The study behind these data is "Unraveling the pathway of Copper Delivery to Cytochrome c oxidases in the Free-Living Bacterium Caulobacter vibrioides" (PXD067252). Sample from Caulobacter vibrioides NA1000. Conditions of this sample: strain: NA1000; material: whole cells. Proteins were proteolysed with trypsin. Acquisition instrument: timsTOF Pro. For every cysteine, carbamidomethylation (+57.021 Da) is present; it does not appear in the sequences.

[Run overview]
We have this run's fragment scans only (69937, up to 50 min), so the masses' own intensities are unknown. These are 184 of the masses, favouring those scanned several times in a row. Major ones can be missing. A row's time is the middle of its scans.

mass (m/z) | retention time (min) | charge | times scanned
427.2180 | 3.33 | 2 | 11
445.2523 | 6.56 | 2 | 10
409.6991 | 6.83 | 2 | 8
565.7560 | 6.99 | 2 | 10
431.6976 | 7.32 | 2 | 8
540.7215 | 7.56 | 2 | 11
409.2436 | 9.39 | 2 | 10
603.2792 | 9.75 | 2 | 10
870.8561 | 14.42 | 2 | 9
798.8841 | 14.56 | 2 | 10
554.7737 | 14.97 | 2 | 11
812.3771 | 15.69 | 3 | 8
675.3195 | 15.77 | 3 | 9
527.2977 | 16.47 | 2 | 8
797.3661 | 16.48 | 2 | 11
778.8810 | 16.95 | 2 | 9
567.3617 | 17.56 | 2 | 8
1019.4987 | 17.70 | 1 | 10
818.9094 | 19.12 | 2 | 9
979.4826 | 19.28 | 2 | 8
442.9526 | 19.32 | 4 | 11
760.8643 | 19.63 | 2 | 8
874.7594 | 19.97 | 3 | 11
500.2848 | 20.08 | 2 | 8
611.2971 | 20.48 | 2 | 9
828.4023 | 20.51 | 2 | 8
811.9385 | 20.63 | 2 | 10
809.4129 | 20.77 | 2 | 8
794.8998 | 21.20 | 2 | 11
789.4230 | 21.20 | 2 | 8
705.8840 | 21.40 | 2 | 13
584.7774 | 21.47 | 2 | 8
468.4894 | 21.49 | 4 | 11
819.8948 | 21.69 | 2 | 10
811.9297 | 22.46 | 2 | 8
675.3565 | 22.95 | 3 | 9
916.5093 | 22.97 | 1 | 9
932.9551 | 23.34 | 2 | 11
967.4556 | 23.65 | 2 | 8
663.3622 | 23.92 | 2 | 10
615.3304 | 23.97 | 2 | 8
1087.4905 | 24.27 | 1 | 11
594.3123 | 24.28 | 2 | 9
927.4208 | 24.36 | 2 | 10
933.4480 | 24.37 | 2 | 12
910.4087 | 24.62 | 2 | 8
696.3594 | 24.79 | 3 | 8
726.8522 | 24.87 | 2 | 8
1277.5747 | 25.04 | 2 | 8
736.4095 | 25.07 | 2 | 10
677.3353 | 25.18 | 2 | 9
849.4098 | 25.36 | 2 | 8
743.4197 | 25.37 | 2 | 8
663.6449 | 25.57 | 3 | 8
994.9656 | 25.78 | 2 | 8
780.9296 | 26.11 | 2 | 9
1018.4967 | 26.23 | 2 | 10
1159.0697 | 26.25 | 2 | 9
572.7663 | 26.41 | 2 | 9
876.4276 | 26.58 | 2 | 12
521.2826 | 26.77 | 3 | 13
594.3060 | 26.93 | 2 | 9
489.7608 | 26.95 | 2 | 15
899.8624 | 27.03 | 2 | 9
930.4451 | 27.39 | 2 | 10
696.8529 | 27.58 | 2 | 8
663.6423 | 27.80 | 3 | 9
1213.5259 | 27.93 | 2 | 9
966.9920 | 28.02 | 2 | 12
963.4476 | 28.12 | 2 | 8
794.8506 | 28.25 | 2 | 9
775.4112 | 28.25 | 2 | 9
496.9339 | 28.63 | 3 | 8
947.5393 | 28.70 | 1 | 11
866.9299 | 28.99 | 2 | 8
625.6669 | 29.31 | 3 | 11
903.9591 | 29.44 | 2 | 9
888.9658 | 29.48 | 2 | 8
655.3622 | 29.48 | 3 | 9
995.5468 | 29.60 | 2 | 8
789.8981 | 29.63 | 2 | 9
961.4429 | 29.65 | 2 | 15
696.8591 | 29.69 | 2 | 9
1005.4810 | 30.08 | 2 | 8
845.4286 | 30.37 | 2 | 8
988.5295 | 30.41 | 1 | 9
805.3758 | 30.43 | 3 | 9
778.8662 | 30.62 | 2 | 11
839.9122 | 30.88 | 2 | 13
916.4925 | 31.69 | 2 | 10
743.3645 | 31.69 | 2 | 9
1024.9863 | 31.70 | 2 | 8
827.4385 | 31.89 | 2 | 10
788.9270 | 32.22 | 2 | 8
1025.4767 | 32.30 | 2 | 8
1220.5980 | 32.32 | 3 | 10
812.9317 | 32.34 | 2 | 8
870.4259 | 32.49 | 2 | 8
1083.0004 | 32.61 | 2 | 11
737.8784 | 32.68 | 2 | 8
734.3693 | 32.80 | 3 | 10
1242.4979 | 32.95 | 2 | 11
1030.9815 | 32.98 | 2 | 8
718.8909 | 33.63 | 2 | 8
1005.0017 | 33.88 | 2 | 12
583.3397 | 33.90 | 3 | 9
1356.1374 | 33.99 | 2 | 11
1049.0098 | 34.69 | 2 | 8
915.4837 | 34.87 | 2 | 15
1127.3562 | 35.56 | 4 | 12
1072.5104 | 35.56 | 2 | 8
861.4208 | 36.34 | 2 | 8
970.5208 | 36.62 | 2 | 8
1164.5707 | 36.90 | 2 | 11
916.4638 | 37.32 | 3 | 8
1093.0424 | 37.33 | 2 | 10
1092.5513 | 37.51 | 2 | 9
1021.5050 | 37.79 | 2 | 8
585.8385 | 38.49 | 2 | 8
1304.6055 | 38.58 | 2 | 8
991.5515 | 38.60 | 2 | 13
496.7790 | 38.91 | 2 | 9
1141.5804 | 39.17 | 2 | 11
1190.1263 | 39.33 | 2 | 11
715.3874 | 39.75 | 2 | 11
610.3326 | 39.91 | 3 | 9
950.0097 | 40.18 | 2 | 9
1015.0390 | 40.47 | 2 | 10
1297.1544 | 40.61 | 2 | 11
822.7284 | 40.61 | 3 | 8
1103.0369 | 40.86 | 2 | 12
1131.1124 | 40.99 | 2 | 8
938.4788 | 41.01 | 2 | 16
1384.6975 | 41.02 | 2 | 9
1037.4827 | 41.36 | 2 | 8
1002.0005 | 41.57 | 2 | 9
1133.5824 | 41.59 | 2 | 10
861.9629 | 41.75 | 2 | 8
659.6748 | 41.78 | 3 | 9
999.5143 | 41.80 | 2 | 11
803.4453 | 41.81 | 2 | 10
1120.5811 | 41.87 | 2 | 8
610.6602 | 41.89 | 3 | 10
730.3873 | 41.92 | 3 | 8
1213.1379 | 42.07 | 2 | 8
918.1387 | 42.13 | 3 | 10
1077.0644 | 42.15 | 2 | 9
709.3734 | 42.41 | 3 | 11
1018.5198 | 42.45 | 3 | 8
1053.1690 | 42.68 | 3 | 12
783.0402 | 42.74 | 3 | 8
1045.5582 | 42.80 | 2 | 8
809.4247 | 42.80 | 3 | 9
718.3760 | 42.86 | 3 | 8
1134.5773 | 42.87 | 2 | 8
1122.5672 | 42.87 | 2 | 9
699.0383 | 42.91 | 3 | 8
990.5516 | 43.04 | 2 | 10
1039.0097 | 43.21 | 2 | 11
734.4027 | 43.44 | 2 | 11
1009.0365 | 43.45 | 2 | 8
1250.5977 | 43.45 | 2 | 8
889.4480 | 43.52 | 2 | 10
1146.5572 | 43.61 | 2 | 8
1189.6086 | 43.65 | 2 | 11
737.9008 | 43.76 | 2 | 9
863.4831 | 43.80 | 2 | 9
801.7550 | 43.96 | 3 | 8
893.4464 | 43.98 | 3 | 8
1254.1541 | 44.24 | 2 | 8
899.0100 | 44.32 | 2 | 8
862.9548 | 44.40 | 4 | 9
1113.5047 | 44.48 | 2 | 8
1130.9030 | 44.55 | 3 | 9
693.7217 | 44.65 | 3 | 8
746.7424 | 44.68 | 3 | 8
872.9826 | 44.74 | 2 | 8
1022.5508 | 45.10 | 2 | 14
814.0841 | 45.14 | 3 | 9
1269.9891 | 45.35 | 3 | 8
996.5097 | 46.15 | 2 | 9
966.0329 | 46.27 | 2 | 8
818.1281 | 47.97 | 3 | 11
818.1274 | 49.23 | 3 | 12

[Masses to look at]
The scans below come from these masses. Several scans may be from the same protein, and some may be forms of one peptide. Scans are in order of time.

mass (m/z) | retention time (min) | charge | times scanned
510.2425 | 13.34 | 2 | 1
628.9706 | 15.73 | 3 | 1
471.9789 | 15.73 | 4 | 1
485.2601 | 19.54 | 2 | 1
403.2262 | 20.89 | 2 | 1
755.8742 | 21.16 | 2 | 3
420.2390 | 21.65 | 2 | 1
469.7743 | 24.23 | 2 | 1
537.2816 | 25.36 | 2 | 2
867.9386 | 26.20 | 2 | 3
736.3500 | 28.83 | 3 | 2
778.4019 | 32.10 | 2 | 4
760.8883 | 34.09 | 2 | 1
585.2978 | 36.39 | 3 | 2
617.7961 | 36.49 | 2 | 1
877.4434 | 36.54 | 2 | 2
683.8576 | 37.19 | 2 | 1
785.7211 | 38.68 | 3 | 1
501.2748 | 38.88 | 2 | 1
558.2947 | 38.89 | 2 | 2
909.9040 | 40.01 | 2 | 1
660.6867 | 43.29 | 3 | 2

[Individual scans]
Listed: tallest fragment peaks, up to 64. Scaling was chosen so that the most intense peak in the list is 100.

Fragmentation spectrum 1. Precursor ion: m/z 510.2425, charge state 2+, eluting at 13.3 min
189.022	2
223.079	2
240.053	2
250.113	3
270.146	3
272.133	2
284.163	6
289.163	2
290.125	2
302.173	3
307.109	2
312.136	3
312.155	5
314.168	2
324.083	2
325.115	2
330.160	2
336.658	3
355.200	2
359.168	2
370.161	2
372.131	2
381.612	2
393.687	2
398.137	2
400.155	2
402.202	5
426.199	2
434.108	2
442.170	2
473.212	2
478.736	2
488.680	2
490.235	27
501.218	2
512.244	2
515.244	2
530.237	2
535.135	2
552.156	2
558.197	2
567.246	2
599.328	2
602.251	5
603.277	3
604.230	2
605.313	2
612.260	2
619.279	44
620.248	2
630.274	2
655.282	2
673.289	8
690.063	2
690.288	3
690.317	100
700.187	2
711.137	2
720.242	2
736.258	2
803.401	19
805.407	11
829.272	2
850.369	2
Fragment annotation: 289.163 y3, 490.235 y5, 619.279 y6, 690.317 y7, 803.401 y8, 402.202 y8^2, 330.160 b3, 530.237 b5, 272.133 y3-NH3, 359.168 y4-NH3, 473.212 y5-NH3, 602.251 y6-NH3, 673.289 y7-NH3, 336.658 y7-H2O^2, 393.687 y8-NH3^2, 312.155 b3-H2O, 512.244 b5-H2O, 302.173 a3, 314.168 internal IAE
ID: DTIAENSGGR
Posterior probability: 99%
Next best: none close

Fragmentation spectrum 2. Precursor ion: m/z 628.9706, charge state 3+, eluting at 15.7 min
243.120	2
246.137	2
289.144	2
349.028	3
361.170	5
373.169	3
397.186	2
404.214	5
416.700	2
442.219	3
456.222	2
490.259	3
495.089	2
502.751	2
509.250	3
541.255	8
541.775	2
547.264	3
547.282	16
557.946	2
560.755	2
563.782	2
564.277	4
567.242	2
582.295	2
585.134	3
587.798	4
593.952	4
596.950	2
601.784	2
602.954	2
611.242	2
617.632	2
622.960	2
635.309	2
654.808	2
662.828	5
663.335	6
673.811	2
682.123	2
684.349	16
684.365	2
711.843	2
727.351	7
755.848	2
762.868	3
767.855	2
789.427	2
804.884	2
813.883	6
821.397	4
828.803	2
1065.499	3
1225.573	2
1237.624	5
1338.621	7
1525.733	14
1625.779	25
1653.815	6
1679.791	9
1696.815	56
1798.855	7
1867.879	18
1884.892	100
Fragment annotation: 490.259 y4, 547.282 y5, 684.349 y6, 821.397 y7, 541.255 y9^2, 1237.624 y10, 662.828 y11^2, 727.351 y12^2, 762.868 y13^2, 1625.779 y14, 1696.815 y15, 361.170 b4, 1338.621 b12, 755.848 b14^2, 804.884 y14-NH3^2, 1679.791 y15-NH3, 442.219 b9-H2O^2, 622.960 parent-H2O^3, 1884.892 parent, 373.169 internal ATAE, 663.335 y11^2 iso1
ID: STATAESRPYHHGDLSR
Posterior probability: 99%
Next best: none close

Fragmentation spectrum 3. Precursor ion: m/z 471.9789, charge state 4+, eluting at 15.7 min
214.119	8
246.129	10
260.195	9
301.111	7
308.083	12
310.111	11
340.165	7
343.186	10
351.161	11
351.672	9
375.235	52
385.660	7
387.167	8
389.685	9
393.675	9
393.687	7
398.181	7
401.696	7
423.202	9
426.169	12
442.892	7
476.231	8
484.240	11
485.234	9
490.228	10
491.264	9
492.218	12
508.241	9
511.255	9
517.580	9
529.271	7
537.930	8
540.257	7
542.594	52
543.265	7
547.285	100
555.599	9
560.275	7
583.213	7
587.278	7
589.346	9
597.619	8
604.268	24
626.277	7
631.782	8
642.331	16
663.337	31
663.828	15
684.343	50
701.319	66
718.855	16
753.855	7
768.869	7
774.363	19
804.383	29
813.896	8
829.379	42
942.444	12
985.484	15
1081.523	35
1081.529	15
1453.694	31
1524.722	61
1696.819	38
Same neutral mass as scan 2, at another charge and at about the same time. Recurring here: that scan's y5, y6 and y15.
Fragment annotation: 375.235 y3, 547.285 y5, 684.343 y6, 1081.523 y9, 1453.694 y12, 485.234 y12^3, 1524.722 y13, 542.594 y14^3, 1696.819 y15, 804.383 b8, 529.271 y5-H2O, 753.855 y13-H2O^2, 393.687 b8-H2O^2, 398.181 internal PYH, 423.202 internal HGDL
ID: STATAESRPYHHGDLSR
Posterior probability: 99%
Next best: none close

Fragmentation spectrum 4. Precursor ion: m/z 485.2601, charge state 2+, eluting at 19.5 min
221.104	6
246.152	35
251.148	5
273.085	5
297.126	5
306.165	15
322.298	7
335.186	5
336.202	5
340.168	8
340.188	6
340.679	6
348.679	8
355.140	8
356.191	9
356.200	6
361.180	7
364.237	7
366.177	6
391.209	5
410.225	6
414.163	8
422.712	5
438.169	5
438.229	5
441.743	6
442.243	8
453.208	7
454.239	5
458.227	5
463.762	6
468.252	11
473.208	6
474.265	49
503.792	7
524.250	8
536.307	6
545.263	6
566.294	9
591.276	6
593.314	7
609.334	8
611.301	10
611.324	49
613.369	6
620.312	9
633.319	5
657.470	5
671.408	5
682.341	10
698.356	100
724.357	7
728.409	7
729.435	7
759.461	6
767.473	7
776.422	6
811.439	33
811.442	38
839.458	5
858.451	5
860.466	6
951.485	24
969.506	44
Fragment annotation: 246.152 y2, 361.180 y3, 474.265 y4, 611.324 y5, 306.165 y5^2, 698.356 y6, 811.442 y7, 441.743 y8^2, 609.334 b6, 724.357 b7, 593.314 y5-H2O, 340.679 y6-H2O^2, 969.506 parent, 251.148 internal HL, 366.177 internal HLD, 453.208 internal SHLD
ID: SALSHLDAR
Posterior probability: 99%
Next best: none close

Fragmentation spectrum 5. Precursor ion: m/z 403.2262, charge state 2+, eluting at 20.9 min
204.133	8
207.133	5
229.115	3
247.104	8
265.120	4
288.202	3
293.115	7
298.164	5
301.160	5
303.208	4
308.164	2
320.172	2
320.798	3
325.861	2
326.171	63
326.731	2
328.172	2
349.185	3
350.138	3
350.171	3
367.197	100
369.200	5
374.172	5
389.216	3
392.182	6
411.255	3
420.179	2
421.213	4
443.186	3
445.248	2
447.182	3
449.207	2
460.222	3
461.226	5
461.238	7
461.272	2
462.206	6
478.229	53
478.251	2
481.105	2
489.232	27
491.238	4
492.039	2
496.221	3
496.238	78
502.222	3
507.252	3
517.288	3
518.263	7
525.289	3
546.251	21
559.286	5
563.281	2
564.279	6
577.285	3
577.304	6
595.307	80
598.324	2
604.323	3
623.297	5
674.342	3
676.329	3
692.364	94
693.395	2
Fragment annotation: -
ID: no reliable match

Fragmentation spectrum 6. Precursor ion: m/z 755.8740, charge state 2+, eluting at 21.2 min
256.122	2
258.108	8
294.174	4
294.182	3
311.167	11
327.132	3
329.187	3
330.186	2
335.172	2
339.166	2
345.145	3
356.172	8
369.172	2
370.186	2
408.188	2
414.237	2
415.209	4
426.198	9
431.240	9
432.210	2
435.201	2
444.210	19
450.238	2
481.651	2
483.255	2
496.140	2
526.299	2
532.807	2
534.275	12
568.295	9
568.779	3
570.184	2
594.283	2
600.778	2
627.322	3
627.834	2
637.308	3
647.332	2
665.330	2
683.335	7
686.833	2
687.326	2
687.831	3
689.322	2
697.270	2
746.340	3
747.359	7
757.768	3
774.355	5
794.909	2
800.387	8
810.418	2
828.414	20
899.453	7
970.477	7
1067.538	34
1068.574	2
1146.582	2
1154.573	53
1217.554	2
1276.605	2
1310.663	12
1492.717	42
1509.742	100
Fragment annotation: 294.182 y2, 431.240 y3, 568.295 y4, 828.414 y6, 899.453 y7, 970.477 y8, 1067.538 y9, 534.275 y9^2, 1154.573 y10, 627.322 y11^2, 1310.663 y12, 258.108 b3, 444.210 b5, 683.335 b8, 1217.554 b12, 568.779 y10-H2O^2, 339.166 b4-H2O, 426.198 b5-H2O, 594.283 b7-H2O, 665.330 b8-H2O, 747.359 parent-NH3^2, 637.308 internal PAAPYH
ID: EAGVSPAAPYHHFK
Posterior probability: 99%
Next best: none close

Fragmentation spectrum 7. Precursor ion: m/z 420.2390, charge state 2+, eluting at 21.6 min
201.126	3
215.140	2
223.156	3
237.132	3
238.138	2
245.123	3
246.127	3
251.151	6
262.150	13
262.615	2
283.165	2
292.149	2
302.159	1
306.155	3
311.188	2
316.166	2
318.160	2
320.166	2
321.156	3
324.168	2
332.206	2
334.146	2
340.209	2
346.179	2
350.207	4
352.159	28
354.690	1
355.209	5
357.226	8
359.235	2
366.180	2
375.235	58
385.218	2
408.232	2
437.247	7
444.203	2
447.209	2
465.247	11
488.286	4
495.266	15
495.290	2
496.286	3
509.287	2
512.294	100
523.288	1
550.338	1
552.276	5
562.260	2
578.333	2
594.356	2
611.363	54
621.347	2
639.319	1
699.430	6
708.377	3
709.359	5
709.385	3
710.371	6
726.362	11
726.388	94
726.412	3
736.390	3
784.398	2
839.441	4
Fragment annotation: 262.150 y2, 375.235 y3, 512.294 y4, 611.363 y5, 726.388 y6, 465.247 b4, 578.333 b5, 245.123 y2-NH3, 357.226 y3-H2O, 495.266 y4-NH3, 708.377 y6-H2O, 709.359 y6-NH3, 354.690 y6-H2O^2, 201.126 a2, 550.338 a5, 223.156 internal HI-CO, 251.151 internal HI
ID: IDVHISR
Posterior probability: 99%
Next best: none close

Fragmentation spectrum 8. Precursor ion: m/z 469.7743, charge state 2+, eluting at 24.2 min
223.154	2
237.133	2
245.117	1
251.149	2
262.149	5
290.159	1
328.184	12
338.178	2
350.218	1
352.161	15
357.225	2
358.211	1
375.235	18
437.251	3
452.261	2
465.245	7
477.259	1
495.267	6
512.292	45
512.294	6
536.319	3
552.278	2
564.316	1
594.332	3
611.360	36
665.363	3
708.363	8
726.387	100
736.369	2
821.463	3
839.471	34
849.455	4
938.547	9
Against scan 7, the neutral mass is about 99.07 Da heavier. Recurring here: scan 7's y2, y3, y4, y5 and y6. Shifted by that mass: scan 7's b4 to 564.316 (b5 here).
Fragment annotation: 262.149 y2, 375.235 y3, 512.294 y4, 611.360 y5, 726.387 y6, 839.471 y7, 328.184 b3, 564.316 b5, 357.225 y3-H2O, 358.211 y3-NH3, 495.267 y4-NH3, 594.332 y5-NH3, 821.463 y7-H2O, 536.319 a5, 223.154 internal HI-CO, 237.133 internal VH, 251.149 internal HI, 350.218 internal VHI, 352.161 internal DVH, 437.251 internal VHIS, 465.245 internal IDVH
ID: VIDVHISR
Posterior probability: 99%
Next best: none close

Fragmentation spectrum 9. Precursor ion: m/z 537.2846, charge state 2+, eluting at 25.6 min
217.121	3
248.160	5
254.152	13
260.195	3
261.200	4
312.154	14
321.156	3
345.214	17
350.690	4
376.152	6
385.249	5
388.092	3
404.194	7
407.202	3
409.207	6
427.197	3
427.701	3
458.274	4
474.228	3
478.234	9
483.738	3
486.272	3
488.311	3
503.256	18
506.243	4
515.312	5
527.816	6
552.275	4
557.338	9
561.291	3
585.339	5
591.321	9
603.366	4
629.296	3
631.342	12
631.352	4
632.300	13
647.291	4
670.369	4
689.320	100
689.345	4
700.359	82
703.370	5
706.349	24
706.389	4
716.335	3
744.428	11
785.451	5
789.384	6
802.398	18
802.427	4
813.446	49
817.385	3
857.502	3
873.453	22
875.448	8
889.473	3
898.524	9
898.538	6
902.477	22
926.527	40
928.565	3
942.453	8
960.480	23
Fragment annotation: 404.194 y3, 503.256 y4, 632.300 y5, 689.320 y6, 802.398 y7, 873.453 y8, 960.480 y9, 385.249 b4, 670.369 b7, 942.453 y9-H2O, 254.152 b3-H2O
ID: LSALGEVNDR
Posterior probability: 99%
Next best: none close

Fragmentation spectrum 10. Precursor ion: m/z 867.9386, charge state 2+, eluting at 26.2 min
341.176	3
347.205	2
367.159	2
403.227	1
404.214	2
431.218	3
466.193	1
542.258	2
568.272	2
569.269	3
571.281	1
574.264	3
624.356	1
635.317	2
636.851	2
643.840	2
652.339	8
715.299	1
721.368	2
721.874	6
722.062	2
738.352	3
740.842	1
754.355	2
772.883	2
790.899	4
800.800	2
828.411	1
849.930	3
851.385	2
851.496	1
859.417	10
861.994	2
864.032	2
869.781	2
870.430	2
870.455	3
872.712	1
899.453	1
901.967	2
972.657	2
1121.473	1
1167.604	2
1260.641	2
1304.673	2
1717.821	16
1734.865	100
Fragment annotation: 652.339 y5, 1167.604 y10, 1304.673 y11, 721.368 y12^2, 431.218 b4, 568.272 b5, 635.317 y5-NH3, 643.840 y11-H2O^2, 851.385 b8-H2O, 859.417 parent-NH3^2, 1734.865 parent
ID: GVHHHDVSTITTQFR
Posterior probability: 90%
Next best: none close

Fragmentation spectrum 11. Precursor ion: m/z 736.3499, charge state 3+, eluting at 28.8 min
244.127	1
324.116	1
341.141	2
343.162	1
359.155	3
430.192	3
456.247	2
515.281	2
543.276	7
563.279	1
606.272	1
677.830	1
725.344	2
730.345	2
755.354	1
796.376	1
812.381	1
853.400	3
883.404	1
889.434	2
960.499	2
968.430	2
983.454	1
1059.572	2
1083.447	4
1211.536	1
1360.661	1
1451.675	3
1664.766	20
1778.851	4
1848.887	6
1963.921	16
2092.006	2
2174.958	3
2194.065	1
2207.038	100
Fragment annotation: 725.344 y5, 796.376 y6, 853.400 y7, 968.430 y8, 1083.447 y9, 1211.536 y10, 606.272 y10^2, 1664.766 y14, 889.434 y15^2, 1848.887 y16, 1963.921 y17, 2092.006 y18, 244.127 b2, 359.155 b3, 430.192 b4, 543.276 b5, 755.354 b7, 883.404 b8, 677.830 b12^2, 341.141 b3-H2O, 515.281 a5, 730.345 parent-H2O^3, 2207.038 parent
ID: DKDALPDQLKDDGAYCQVR
Posterior probability: 99%
Next best: none close

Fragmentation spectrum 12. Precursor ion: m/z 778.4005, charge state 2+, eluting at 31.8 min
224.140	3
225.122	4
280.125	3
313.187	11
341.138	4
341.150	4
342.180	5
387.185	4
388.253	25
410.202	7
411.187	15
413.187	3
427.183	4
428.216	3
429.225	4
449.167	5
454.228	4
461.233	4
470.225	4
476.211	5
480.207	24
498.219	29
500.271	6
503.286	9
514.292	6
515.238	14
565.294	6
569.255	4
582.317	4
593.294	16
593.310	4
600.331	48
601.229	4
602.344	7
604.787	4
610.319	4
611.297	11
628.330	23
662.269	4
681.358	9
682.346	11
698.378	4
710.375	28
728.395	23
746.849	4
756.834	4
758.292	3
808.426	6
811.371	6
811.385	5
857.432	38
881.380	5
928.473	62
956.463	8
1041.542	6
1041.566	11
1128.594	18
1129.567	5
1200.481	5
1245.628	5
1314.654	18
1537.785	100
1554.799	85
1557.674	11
Fragment annotation: 388.253 y4, 503.286 y5, 600.331 y6, 728.395 y7, 857.432 y8, 429.225 y8^2, 928.473 y9, 1041.566 y10, 1128.594 y11, 1314.654 y13, 313.187 b3, 428.216 b4, 515.238 b5, 628.330 b6, 956.463 b9, 582.317 y6-H2O, 710.375 y7-H2O, 224.140 b2-H2O, 225.122 b2-NH3, 410.202 b4-H2O, 411.187 b4-NH3, 498.219 b5-NH3, 610.319 b6-H2O, 611.297 b6-NH3, 681.358 b7-H2O, 682.346 b7-NH3, 811.385 b8-NH3, 387.185 internal LADS, 454.228 internal PDGAL
ID: QLADSLAEQPDGALK
Posterior probability: 99%
Next best: none close

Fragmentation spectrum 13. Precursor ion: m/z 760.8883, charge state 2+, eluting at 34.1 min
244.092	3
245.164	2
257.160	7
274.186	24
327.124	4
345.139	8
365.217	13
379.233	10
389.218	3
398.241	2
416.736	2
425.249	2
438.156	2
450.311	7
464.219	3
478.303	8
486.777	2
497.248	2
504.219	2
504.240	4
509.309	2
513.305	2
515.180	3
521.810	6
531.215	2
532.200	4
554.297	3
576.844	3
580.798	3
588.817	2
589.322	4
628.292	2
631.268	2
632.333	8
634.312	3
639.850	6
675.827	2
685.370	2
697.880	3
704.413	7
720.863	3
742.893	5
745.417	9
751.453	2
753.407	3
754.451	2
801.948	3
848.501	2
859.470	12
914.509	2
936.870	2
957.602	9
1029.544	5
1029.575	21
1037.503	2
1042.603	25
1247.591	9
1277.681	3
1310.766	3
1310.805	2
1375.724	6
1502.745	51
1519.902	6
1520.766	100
Fragment annotation: 274.186 y2, 389.218 y3, 504.240 y4, 632.333 y5, 745.417 y6, 859.470 y7, 486.777 y8^2, 1029.575 y9, 588.817 y10^2, 1277.681 y11, 244.092 b2, 345.139 b3, 1247.591 b11, 257.160 y2-NH3, 327.124 b3-H2O, 531.215 b5-H2O, 532.200 b5-NH3, 1520.766 parent, 398.241 internal GLNL
ID: QDTFGLNLKDDVR
Posterior probability: 99%
Next best: none close

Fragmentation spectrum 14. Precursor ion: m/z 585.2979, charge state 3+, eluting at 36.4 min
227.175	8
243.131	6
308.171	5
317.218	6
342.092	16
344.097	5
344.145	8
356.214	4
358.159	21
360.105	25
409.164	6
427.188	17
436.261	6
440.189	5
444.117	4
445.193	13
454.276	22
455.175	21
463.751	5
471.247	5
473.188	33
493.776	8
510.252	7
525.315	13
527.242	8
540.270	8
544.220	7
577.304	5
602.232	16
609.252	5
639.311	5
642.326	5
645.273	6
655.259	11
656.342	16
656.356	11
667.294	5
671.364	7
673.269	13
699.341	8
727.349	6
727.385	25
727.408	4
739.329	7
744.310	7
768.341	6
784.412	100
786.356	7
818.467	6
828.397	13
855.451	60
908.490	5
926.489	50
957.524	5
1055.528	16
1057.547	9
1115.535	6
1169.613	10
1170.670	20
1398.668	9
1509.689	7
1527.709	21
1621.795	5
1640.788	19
Fragment annotation: 317.218 y3, 454.276 y4, 525.315 y5, 656.356 y6, 727.385 y7, 784.412 y8, 855.451 y9, 926.489 y10, 463.751 y10^2, 1055.528 y11, 642.326 y13^2, 1398.668 y14, 1527.709 y15, 1640.788 y16, 227.175 b2, 356.214 b3, 471.247 b4, 828.397 b7, 1509.689 y15-H2O, 308.171 internal HGL, 342.092 internal EDD-H2O, 344.145 internal DDL, 358.159 internal IED, 360.105 internal EDD, 473.188 internal IEDD
ID: IIEDDLEAAGAMAHGLK
Posterior probability: 99%
Next best: none close

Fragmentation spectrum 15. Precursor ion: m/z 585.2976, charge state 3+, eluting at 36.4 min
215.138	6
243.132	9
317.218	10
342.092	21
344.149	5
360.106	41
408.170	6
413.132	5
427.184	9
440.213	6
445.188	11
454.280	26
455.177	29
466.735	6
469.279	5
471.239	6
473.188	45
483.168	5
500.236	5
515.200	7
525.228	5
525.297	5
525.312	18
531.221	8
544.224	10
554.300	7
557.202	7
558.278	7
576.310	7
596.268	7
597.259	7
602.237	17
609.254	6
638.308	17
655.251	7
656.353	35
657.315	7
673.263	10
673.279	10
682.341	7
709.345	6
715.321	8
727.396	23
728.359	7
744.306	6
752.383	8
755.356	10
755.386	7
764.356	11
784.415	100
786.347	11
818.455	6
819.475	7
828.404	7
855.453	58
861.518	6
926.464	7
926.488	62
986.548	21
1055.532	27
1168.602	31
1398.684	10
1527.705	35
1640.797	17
Same precursor as scan 14 and at about the same time. Recurring here: that scan's y7, y8, y9, y10, y11, y14, y15 and y16.
Fragment annotation: 317.218 y3, 454.280 y4, 525.312 y5, 656.353 y6, 727.396 y7, 784.415 y8, 855.453 y9, 926.488 y10, 1055.532 y11, 1168.602 y12, 1398.684 y14, 1527.705 y15, 764.356 y15^2, 1640.797 y16, 471.239 b4, 828.404 b7, 755.356 y15-H2O^2, 215.138 internal IE-CO, 243.132 internal IE, 342.092 internal EDD-H2O, 360.106 internal EDD, 473.188 internal IEDD
ID: IIEDDLEAAGAMAHGLK
Posterior probability: 99%
Next best: none close

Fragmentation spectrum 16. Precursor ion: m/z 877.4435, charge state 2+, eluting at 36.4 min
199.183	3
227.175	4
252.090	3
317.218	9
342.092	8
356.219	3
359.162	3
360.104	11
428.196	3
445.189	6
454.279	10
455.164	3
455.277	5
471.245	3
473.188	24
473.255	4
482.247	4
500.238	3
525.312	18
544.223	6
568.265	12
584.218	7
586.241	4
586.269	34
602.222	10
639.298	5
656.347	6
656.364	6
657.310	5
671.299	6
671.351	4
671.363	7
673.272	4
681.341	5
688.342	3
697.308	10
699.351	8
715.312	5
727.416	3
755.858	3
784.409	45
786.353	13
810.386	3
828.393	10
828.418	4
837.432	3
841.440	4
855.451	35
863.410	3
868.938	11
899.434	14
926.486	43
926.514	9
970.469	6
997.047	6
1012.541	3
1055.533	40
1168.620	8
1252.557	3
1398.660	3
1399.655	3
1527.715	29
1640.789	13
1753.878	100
The same neutral mass as scan 14, in a different charge state and at about the same time. Recurring here: that scan's y6, y8, y9, y10, y11, y14, y15 and y16.
Fragment annotation: 317.218 y3, 454.279 y4, 525.312 y5, 656.347 y6, 784.409 y8, 855.451 y9, 926.486 y10, 1055.533 y11, 1168.620 y12, 1398.660 y14, 1527.715 y15, 1640.789 y16, 227.175 b2, 356.219 b3, 471.245 b4, 586.269 b5, 699.351 b6, 828.393 b7, 899.434 b8, 970.469 b9, 755.858 y15-NH3^2, 568.265 b5-H2O, 681.341 b6-H2O, 810.386 b7-H2O, 199.183 a2, 671.363 a6, 868.938 parent-NH3^2, 1753.878 parent, 342.092 internal EDD-H2O, 360.104 internal EDD, 473.188 internal IEDD, 1399.655 y14 iso1
ID: IIEDDLEAAGAMAHGLK
Posterior probability: 99%
Next best: none close

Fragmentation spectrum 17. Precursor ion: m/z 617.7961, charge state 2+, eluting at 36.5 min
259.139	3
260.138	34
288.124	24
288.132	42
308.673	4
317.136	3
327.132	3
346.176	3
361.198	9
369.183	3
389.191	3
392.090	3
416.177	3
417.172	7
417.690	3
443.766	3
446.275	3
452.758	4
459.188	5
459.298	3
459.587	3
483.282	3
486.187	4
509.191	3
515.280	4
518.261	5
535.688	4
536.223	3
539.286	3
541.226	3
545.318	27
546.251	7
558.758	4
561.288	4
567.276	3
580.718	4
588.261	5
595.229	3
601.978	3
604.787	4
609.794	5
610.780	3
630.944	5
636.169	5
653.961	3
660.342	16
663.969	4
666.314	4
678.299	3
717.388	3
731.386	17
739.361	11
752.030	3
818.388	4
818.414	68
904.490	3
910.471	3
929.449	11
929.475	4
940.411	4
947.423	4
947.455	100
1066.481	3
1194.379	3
Fragment annotation: 361.198 y2, 545.318 y4, 660.342 y5, 731.386 y6, 818.414 y7, 947.455 y8, 567.276 y9^2, 288.132 b2, 417.172 b3, 929.449 y8-H2O, 558.758 y9-NH3^2, 260.138 a2
ID: TWESADAIWR
Posterior probability: 99%
Next best: none close

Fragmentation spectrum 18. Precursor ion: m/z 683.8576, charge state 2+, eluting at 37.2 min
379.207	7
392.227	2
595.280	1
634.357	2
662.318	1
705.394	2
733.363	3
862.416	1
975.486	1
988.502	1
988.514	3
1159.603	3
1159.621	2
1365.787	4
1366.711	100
Fragment annotation: -
ID: none found

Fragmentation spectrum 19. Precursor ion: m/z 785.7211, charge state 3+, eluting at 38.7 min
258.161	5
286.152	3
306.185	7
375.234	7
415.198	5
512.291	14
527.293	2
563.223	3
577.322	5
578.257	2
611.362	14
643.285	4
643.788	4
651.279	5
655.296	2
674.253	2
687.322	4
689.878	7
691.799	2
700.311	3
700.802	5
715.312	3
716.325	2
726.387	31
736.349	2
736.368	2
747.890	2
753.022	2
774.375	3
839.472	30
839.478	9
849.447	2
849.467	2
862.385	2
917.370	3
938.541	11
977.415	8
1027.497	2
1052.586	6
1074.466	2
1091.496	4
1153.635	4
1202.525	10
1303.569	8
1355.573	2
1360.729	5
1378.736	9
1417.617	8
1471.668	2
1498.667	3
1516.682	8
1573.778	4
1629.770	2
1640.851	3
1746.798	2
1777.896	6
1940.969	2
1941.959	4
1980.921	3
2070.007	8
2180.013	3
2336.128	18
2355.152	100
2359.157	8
Relative to scan 8, the neutral mass is about 1416.61 Da heavier. The peaks in common include that scan's y3, y4, y5, y6 and y7. Shifted by that mass: that scan's b5 to 1980.921 (b16 here).
Fragment annotation: 375.234 y3, 512.291 y4, 611.362 y5, 306.185 y5^2, 726.387 y6, 839.472 y7, 938.541 y8, 1052.586 y9, 1153.635 y10, 577.322 y10^2, 1378.736 y12, 689.878 y12^2, 1640.851 y14, 1777.896 y15, 1940.969 y16, 2070.007 y17, 286.152 b2, 415.198 b3, 578.257 b4, 715.312 b5, 862.385 b6, 977.415 b7, 1074.466 b8, 1202.525 b9, 1303.569 b10, 1417.617 b11, 1516.682 b12, 1629.770 b13, 1980.921 b16, 1360.729 y12-H2O, 643.285 b10-H2O^2, 643.788 b10-NH3^2, 700.311 b11-H2O^2, 700.802 b11-NH3^2, 1498.667 b12-H2O, 258.161 a2, 687.322 a5, 2355.152 parent, 563.223 internal YHFD, 1941.959 y16 iso1
ID: VWEYHFDPQTNVIDVHISR
Posterior probability: 99%
Next best: none close

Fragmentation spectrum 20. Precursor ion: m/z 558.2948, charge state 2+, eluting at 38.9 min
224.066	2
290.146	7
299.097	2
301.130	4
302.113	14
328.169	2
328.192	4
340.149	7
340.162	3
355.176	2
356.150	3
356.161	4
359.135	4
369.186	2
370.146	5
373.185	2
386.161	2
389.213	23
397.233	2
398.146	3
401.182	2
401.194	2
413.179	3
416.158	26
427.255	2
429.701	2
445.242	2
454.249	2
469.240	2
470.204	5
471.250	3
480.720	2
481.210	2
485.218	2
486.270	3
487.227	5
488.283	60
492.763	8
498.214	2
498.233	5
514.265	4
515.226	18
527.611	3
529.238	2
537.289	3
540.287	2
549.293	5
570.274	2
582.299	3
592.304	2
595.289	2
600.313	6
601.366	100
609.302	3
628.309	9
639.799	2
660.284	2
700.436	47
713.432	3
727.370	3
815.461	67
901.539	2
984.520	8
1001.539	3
Fragment annotation: 290.146 y2, 389.213 y3, 488.283 y4, 601.366 y5, 700.436 y6, 815.461 y7, 1001.539 y8, 301.130 b3, 416.158 b4, 515.226 b5, 628.309 b6, 727.370 b7, 471.250 y4-NH3, 984.520 y8-NH3, 492.763 y8-NH3^2, 398.146 b4-H2O, 487.227 a5, 600.313 a6, 549.293 parent-H2O^2, 302.113 internal WD, 359.135 internal GWD, 401.182 internal WDV, 427.255 internal DVLV, 514.265 internal WDVL
ID: GGWDVLVVDR
Posterior probability: 99%
Next best: none close

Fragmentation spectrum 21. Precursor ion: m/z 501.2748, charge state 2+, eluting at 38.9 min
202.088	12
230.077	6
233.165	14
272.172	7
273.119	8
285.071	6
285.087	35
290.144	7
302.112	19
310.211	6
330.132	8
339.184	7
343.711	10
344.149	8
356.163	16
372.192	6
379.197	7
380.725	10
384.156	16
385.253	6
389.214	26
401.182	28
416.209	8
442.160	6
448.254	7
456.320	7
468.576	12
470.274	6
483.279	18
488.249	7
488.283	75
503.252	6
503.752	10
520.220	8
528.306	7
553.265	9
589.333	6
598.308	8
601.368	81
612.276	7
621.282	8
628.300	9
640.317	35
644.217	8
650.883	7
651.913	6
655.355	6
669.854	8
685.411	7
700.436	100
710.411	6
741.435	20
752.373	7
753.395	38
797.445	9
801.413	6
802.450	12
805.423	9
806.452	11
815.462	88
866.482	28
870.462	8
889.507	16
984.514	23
Compared with scan 20, the neutral mass is about 114.04 Da lighter. The peaks in common include scan 20's y2, y3, y4, y5, y6 and y7. Moved by the same mass: that scan's b4 to 302.112 (b2 here), b5 to 401.182 (b3 here).
Fragment annotation: 290.144 y2, 389.214 y3, 488.283 y4, 601.368 y5, 700.436 y6, 815.462 y7, 302.112 b2, 401.182 b3, 273.119 y2-NH3, 470.274 y4-H2O, 797.445 y7-H2O
ID: WDVLVVDR
Posterior probability: 99%
Next best: none close

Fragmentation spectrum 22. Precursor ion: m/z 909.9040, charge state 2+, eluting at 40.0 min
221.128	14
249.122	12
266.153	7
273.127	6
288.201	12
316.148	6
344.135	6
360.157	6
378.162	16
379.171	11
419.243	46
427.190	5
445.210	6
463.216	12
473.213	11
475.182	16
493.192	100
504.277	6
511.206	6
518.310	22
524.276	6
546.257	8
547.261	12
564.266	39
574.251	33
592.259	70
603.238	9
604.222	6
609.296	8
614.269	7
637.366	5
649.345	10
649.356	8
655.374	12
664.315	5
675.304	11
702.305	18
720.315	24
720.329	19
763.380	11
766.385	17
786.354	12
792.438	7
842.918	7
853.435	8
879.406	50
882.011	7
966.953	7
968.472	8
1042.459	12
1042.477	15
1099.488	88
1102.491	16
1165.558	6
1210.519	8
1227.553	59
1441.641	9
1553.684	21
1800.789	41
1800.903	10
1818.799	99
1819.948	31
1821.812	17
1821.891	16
Fragment annotation: 288.201 y2, 419.243 y3, 518.310 y4, 649.356 y5, 879.406 y7, 1042.477 y8, 1099.488 y9, 1227.553 y10, 614.269 y10^2, 1441.641 y12, 249.122 b2, 378.162 b3, 493.192 b4, 592.259 b5, 720.315 b6, 1210.519 y10-NH3, 1553.684 y13-NH3, 360.157 b3-H2O, 475.182 b4-H2O, 574.251 b5-H2O, 702.305 b6-H2O, 221.128 a2, 564.266 a5, 1818.799 parent
ID: TFEDVQGYDDMVMLR
Posterior probability: 99%
Next best: none close

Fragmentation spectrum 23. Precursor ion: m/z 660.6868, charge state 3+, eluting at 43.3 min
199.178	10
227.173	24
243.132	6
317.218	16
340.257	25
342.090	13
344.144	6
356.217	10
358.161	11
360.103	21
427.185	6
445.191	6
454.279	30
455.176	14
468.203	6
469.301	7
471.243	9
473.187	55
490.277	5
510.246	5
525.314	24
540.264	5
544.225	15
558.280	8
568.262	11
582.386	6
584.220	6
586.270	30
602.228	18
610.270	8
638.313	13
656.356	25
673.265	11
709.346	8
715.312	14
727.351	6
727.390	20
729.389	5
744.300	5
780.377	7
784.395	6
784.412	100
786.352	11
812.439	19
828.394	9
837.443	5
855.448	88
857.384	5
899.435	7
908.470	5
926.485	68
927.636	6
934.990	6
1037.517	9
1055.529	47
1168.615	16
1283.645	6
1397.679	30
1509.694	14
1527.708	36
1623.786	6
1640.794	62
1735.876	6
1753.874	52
Against scan 16, the neutral mass is about 226.17 Da heavier. Shared peaks include scan 16's y6, y8, y9, y10, y11, y12, y15 and y16. Shifted by that mass: scan 16's b3 to 582.386 (b5 here), b5 to 812.439 (b7 here).
Fragment annotation: 317.218 y3, 454.279 y4, 525.314 y5, 656.356 y6, 727.390 y7, 784.412 y8, 855.448 y9, 926.485 y10, 1055.529 y11, 1168.615 y12, 1283.645 y13, 1527.708 y15, 1640.794 y16, 1753.874 y17, 227.173 b2, 340.257 b3, 582.386 b5, 812.439 b7, 1037.517 y11-H2O, 1509.694 y15-H2O, 1735.876 y17-H2O, 908.470 b18-H2O^2, 199.178 a2, 243.132 internal IE, 342.090 internal EDD-H2O, 344.144 internal DDL, 356.217 internal IIE, 358.161 internal IED, 360.103 internal EDD, 469.301 internal LIIE, 471.243 internal IIED, 473.187 internal IEDD
ID: ILIIEDDLEAAGAMAHGLK
Posterior probability: 99%
Next best: none close

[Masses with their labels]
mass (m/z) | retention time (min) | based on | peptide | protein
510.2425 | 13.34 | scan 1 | DTIAENSGGR | TetR-family transcriptional regulator (A0A0H3CA16)
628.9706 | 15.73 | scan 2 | STATAESRPYHHGDLSR | TetR-family transcriptional regulator (A0A0H3CA16)
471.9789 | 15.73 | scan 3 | STATAESRPYHHGDLSR | TetR-family transcriptional regulator (A0A0H3CA16)
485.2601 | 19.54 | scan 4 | SALSHLDAR | Ubiquinone biosynthesis protein COQ9 (A0A0H3CD66)
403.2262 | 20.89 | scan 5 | unassigned | -
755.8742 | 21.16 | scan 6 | EAGVSPAAPYHHFK | TetR-family transcriptional regulator (A0A0H3CA16)
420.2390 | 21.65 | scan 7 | IDVHISR | Two-component response regulator (A0A0H3CD88)
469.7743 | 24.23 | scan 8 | VIDVHISR | Two-component response regulator (A0A0H3CD88)
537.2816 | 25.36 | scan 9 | LSALGEVNDR | Two-component response regulator (A0A0H3CD88)
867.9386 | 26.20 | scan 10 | GVHHHDVSTITTQFR | folE
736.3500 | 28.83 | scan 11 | DKDALPDQLKDDGAYCQVR | TetR-family transcriptional regulator (A0A0H3CA16)
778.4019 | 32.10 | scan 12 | QLADSLAEQPDGALK | Conserved hypothetical cytosolic protein (A0A0H3C5R2)
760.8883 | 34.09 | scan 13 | QDTFGLNLKDDVR | LptC-related lipopolysaccharide assembly protein (A0A0H3CE40)
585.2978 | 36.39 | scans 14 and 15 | IIEDDLEAAGAMAHGLK | Two-component response regulator (A0A0H3CD88)
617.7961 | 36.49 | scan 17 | TWESADAIWR | Ubiquinone biosynthesis protein COQ9 (A0A0H3CD66)
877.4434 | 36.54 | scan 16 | IIEDDLEAAGAMAHGLK | Two-component response regulator (A0A0H3CD88)
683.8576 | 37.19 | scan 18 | unassigned | -
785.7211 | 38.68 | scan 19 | VWEYHFDPQTNVIDVHISR | Two-component response regulator (A0A0H3CD88)
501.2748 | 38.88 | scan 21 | WDVLVVDR | Two-component response regulator (A0A0H3CD88)
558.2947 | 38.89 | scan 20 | GGWDVLVVDR | Two-component response regulator (A0A0H3CD88)
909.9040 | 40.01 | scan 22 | TFEDVQGYDDMVMLR | folE
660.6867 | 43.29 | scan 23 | ILIIEDDLEAAGAMAHGLK | Two-component response regulator (A0A0H3CD88)

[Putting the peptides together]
- Scans 1, 2, 3, 6 and 11: 4 peptides of TetR-family transcriptional regulator (CCNA_02287, A0A0H3CA16). These scans cover residues 2-18, 44-57 and 119-147 of its 209 residues.
- Scans 4 and 17: 2 peptides of Ubiquinone biosynthesis protein COQ9 (CCNA_03405, A0A0H3CD66). These scans cover residues 138-147 and 183-191 of its 225 residues.
- Scans 7, 8, 9, 14, 15, 16, 19, 20, 21 and 23: 8 peptides of Two-component response regulator (CCNA_02845, A0A0H3CD88). These scans cover residues 3-21, 43-52, 78-87 and 179-197 of its 223 residues.
- Scans 10 and 22: 2 peptides of GTP cyclohydrolase 1 (folE, Q9AAY3). These scans cover residues 81-95 and 179-193 of its 212 residues.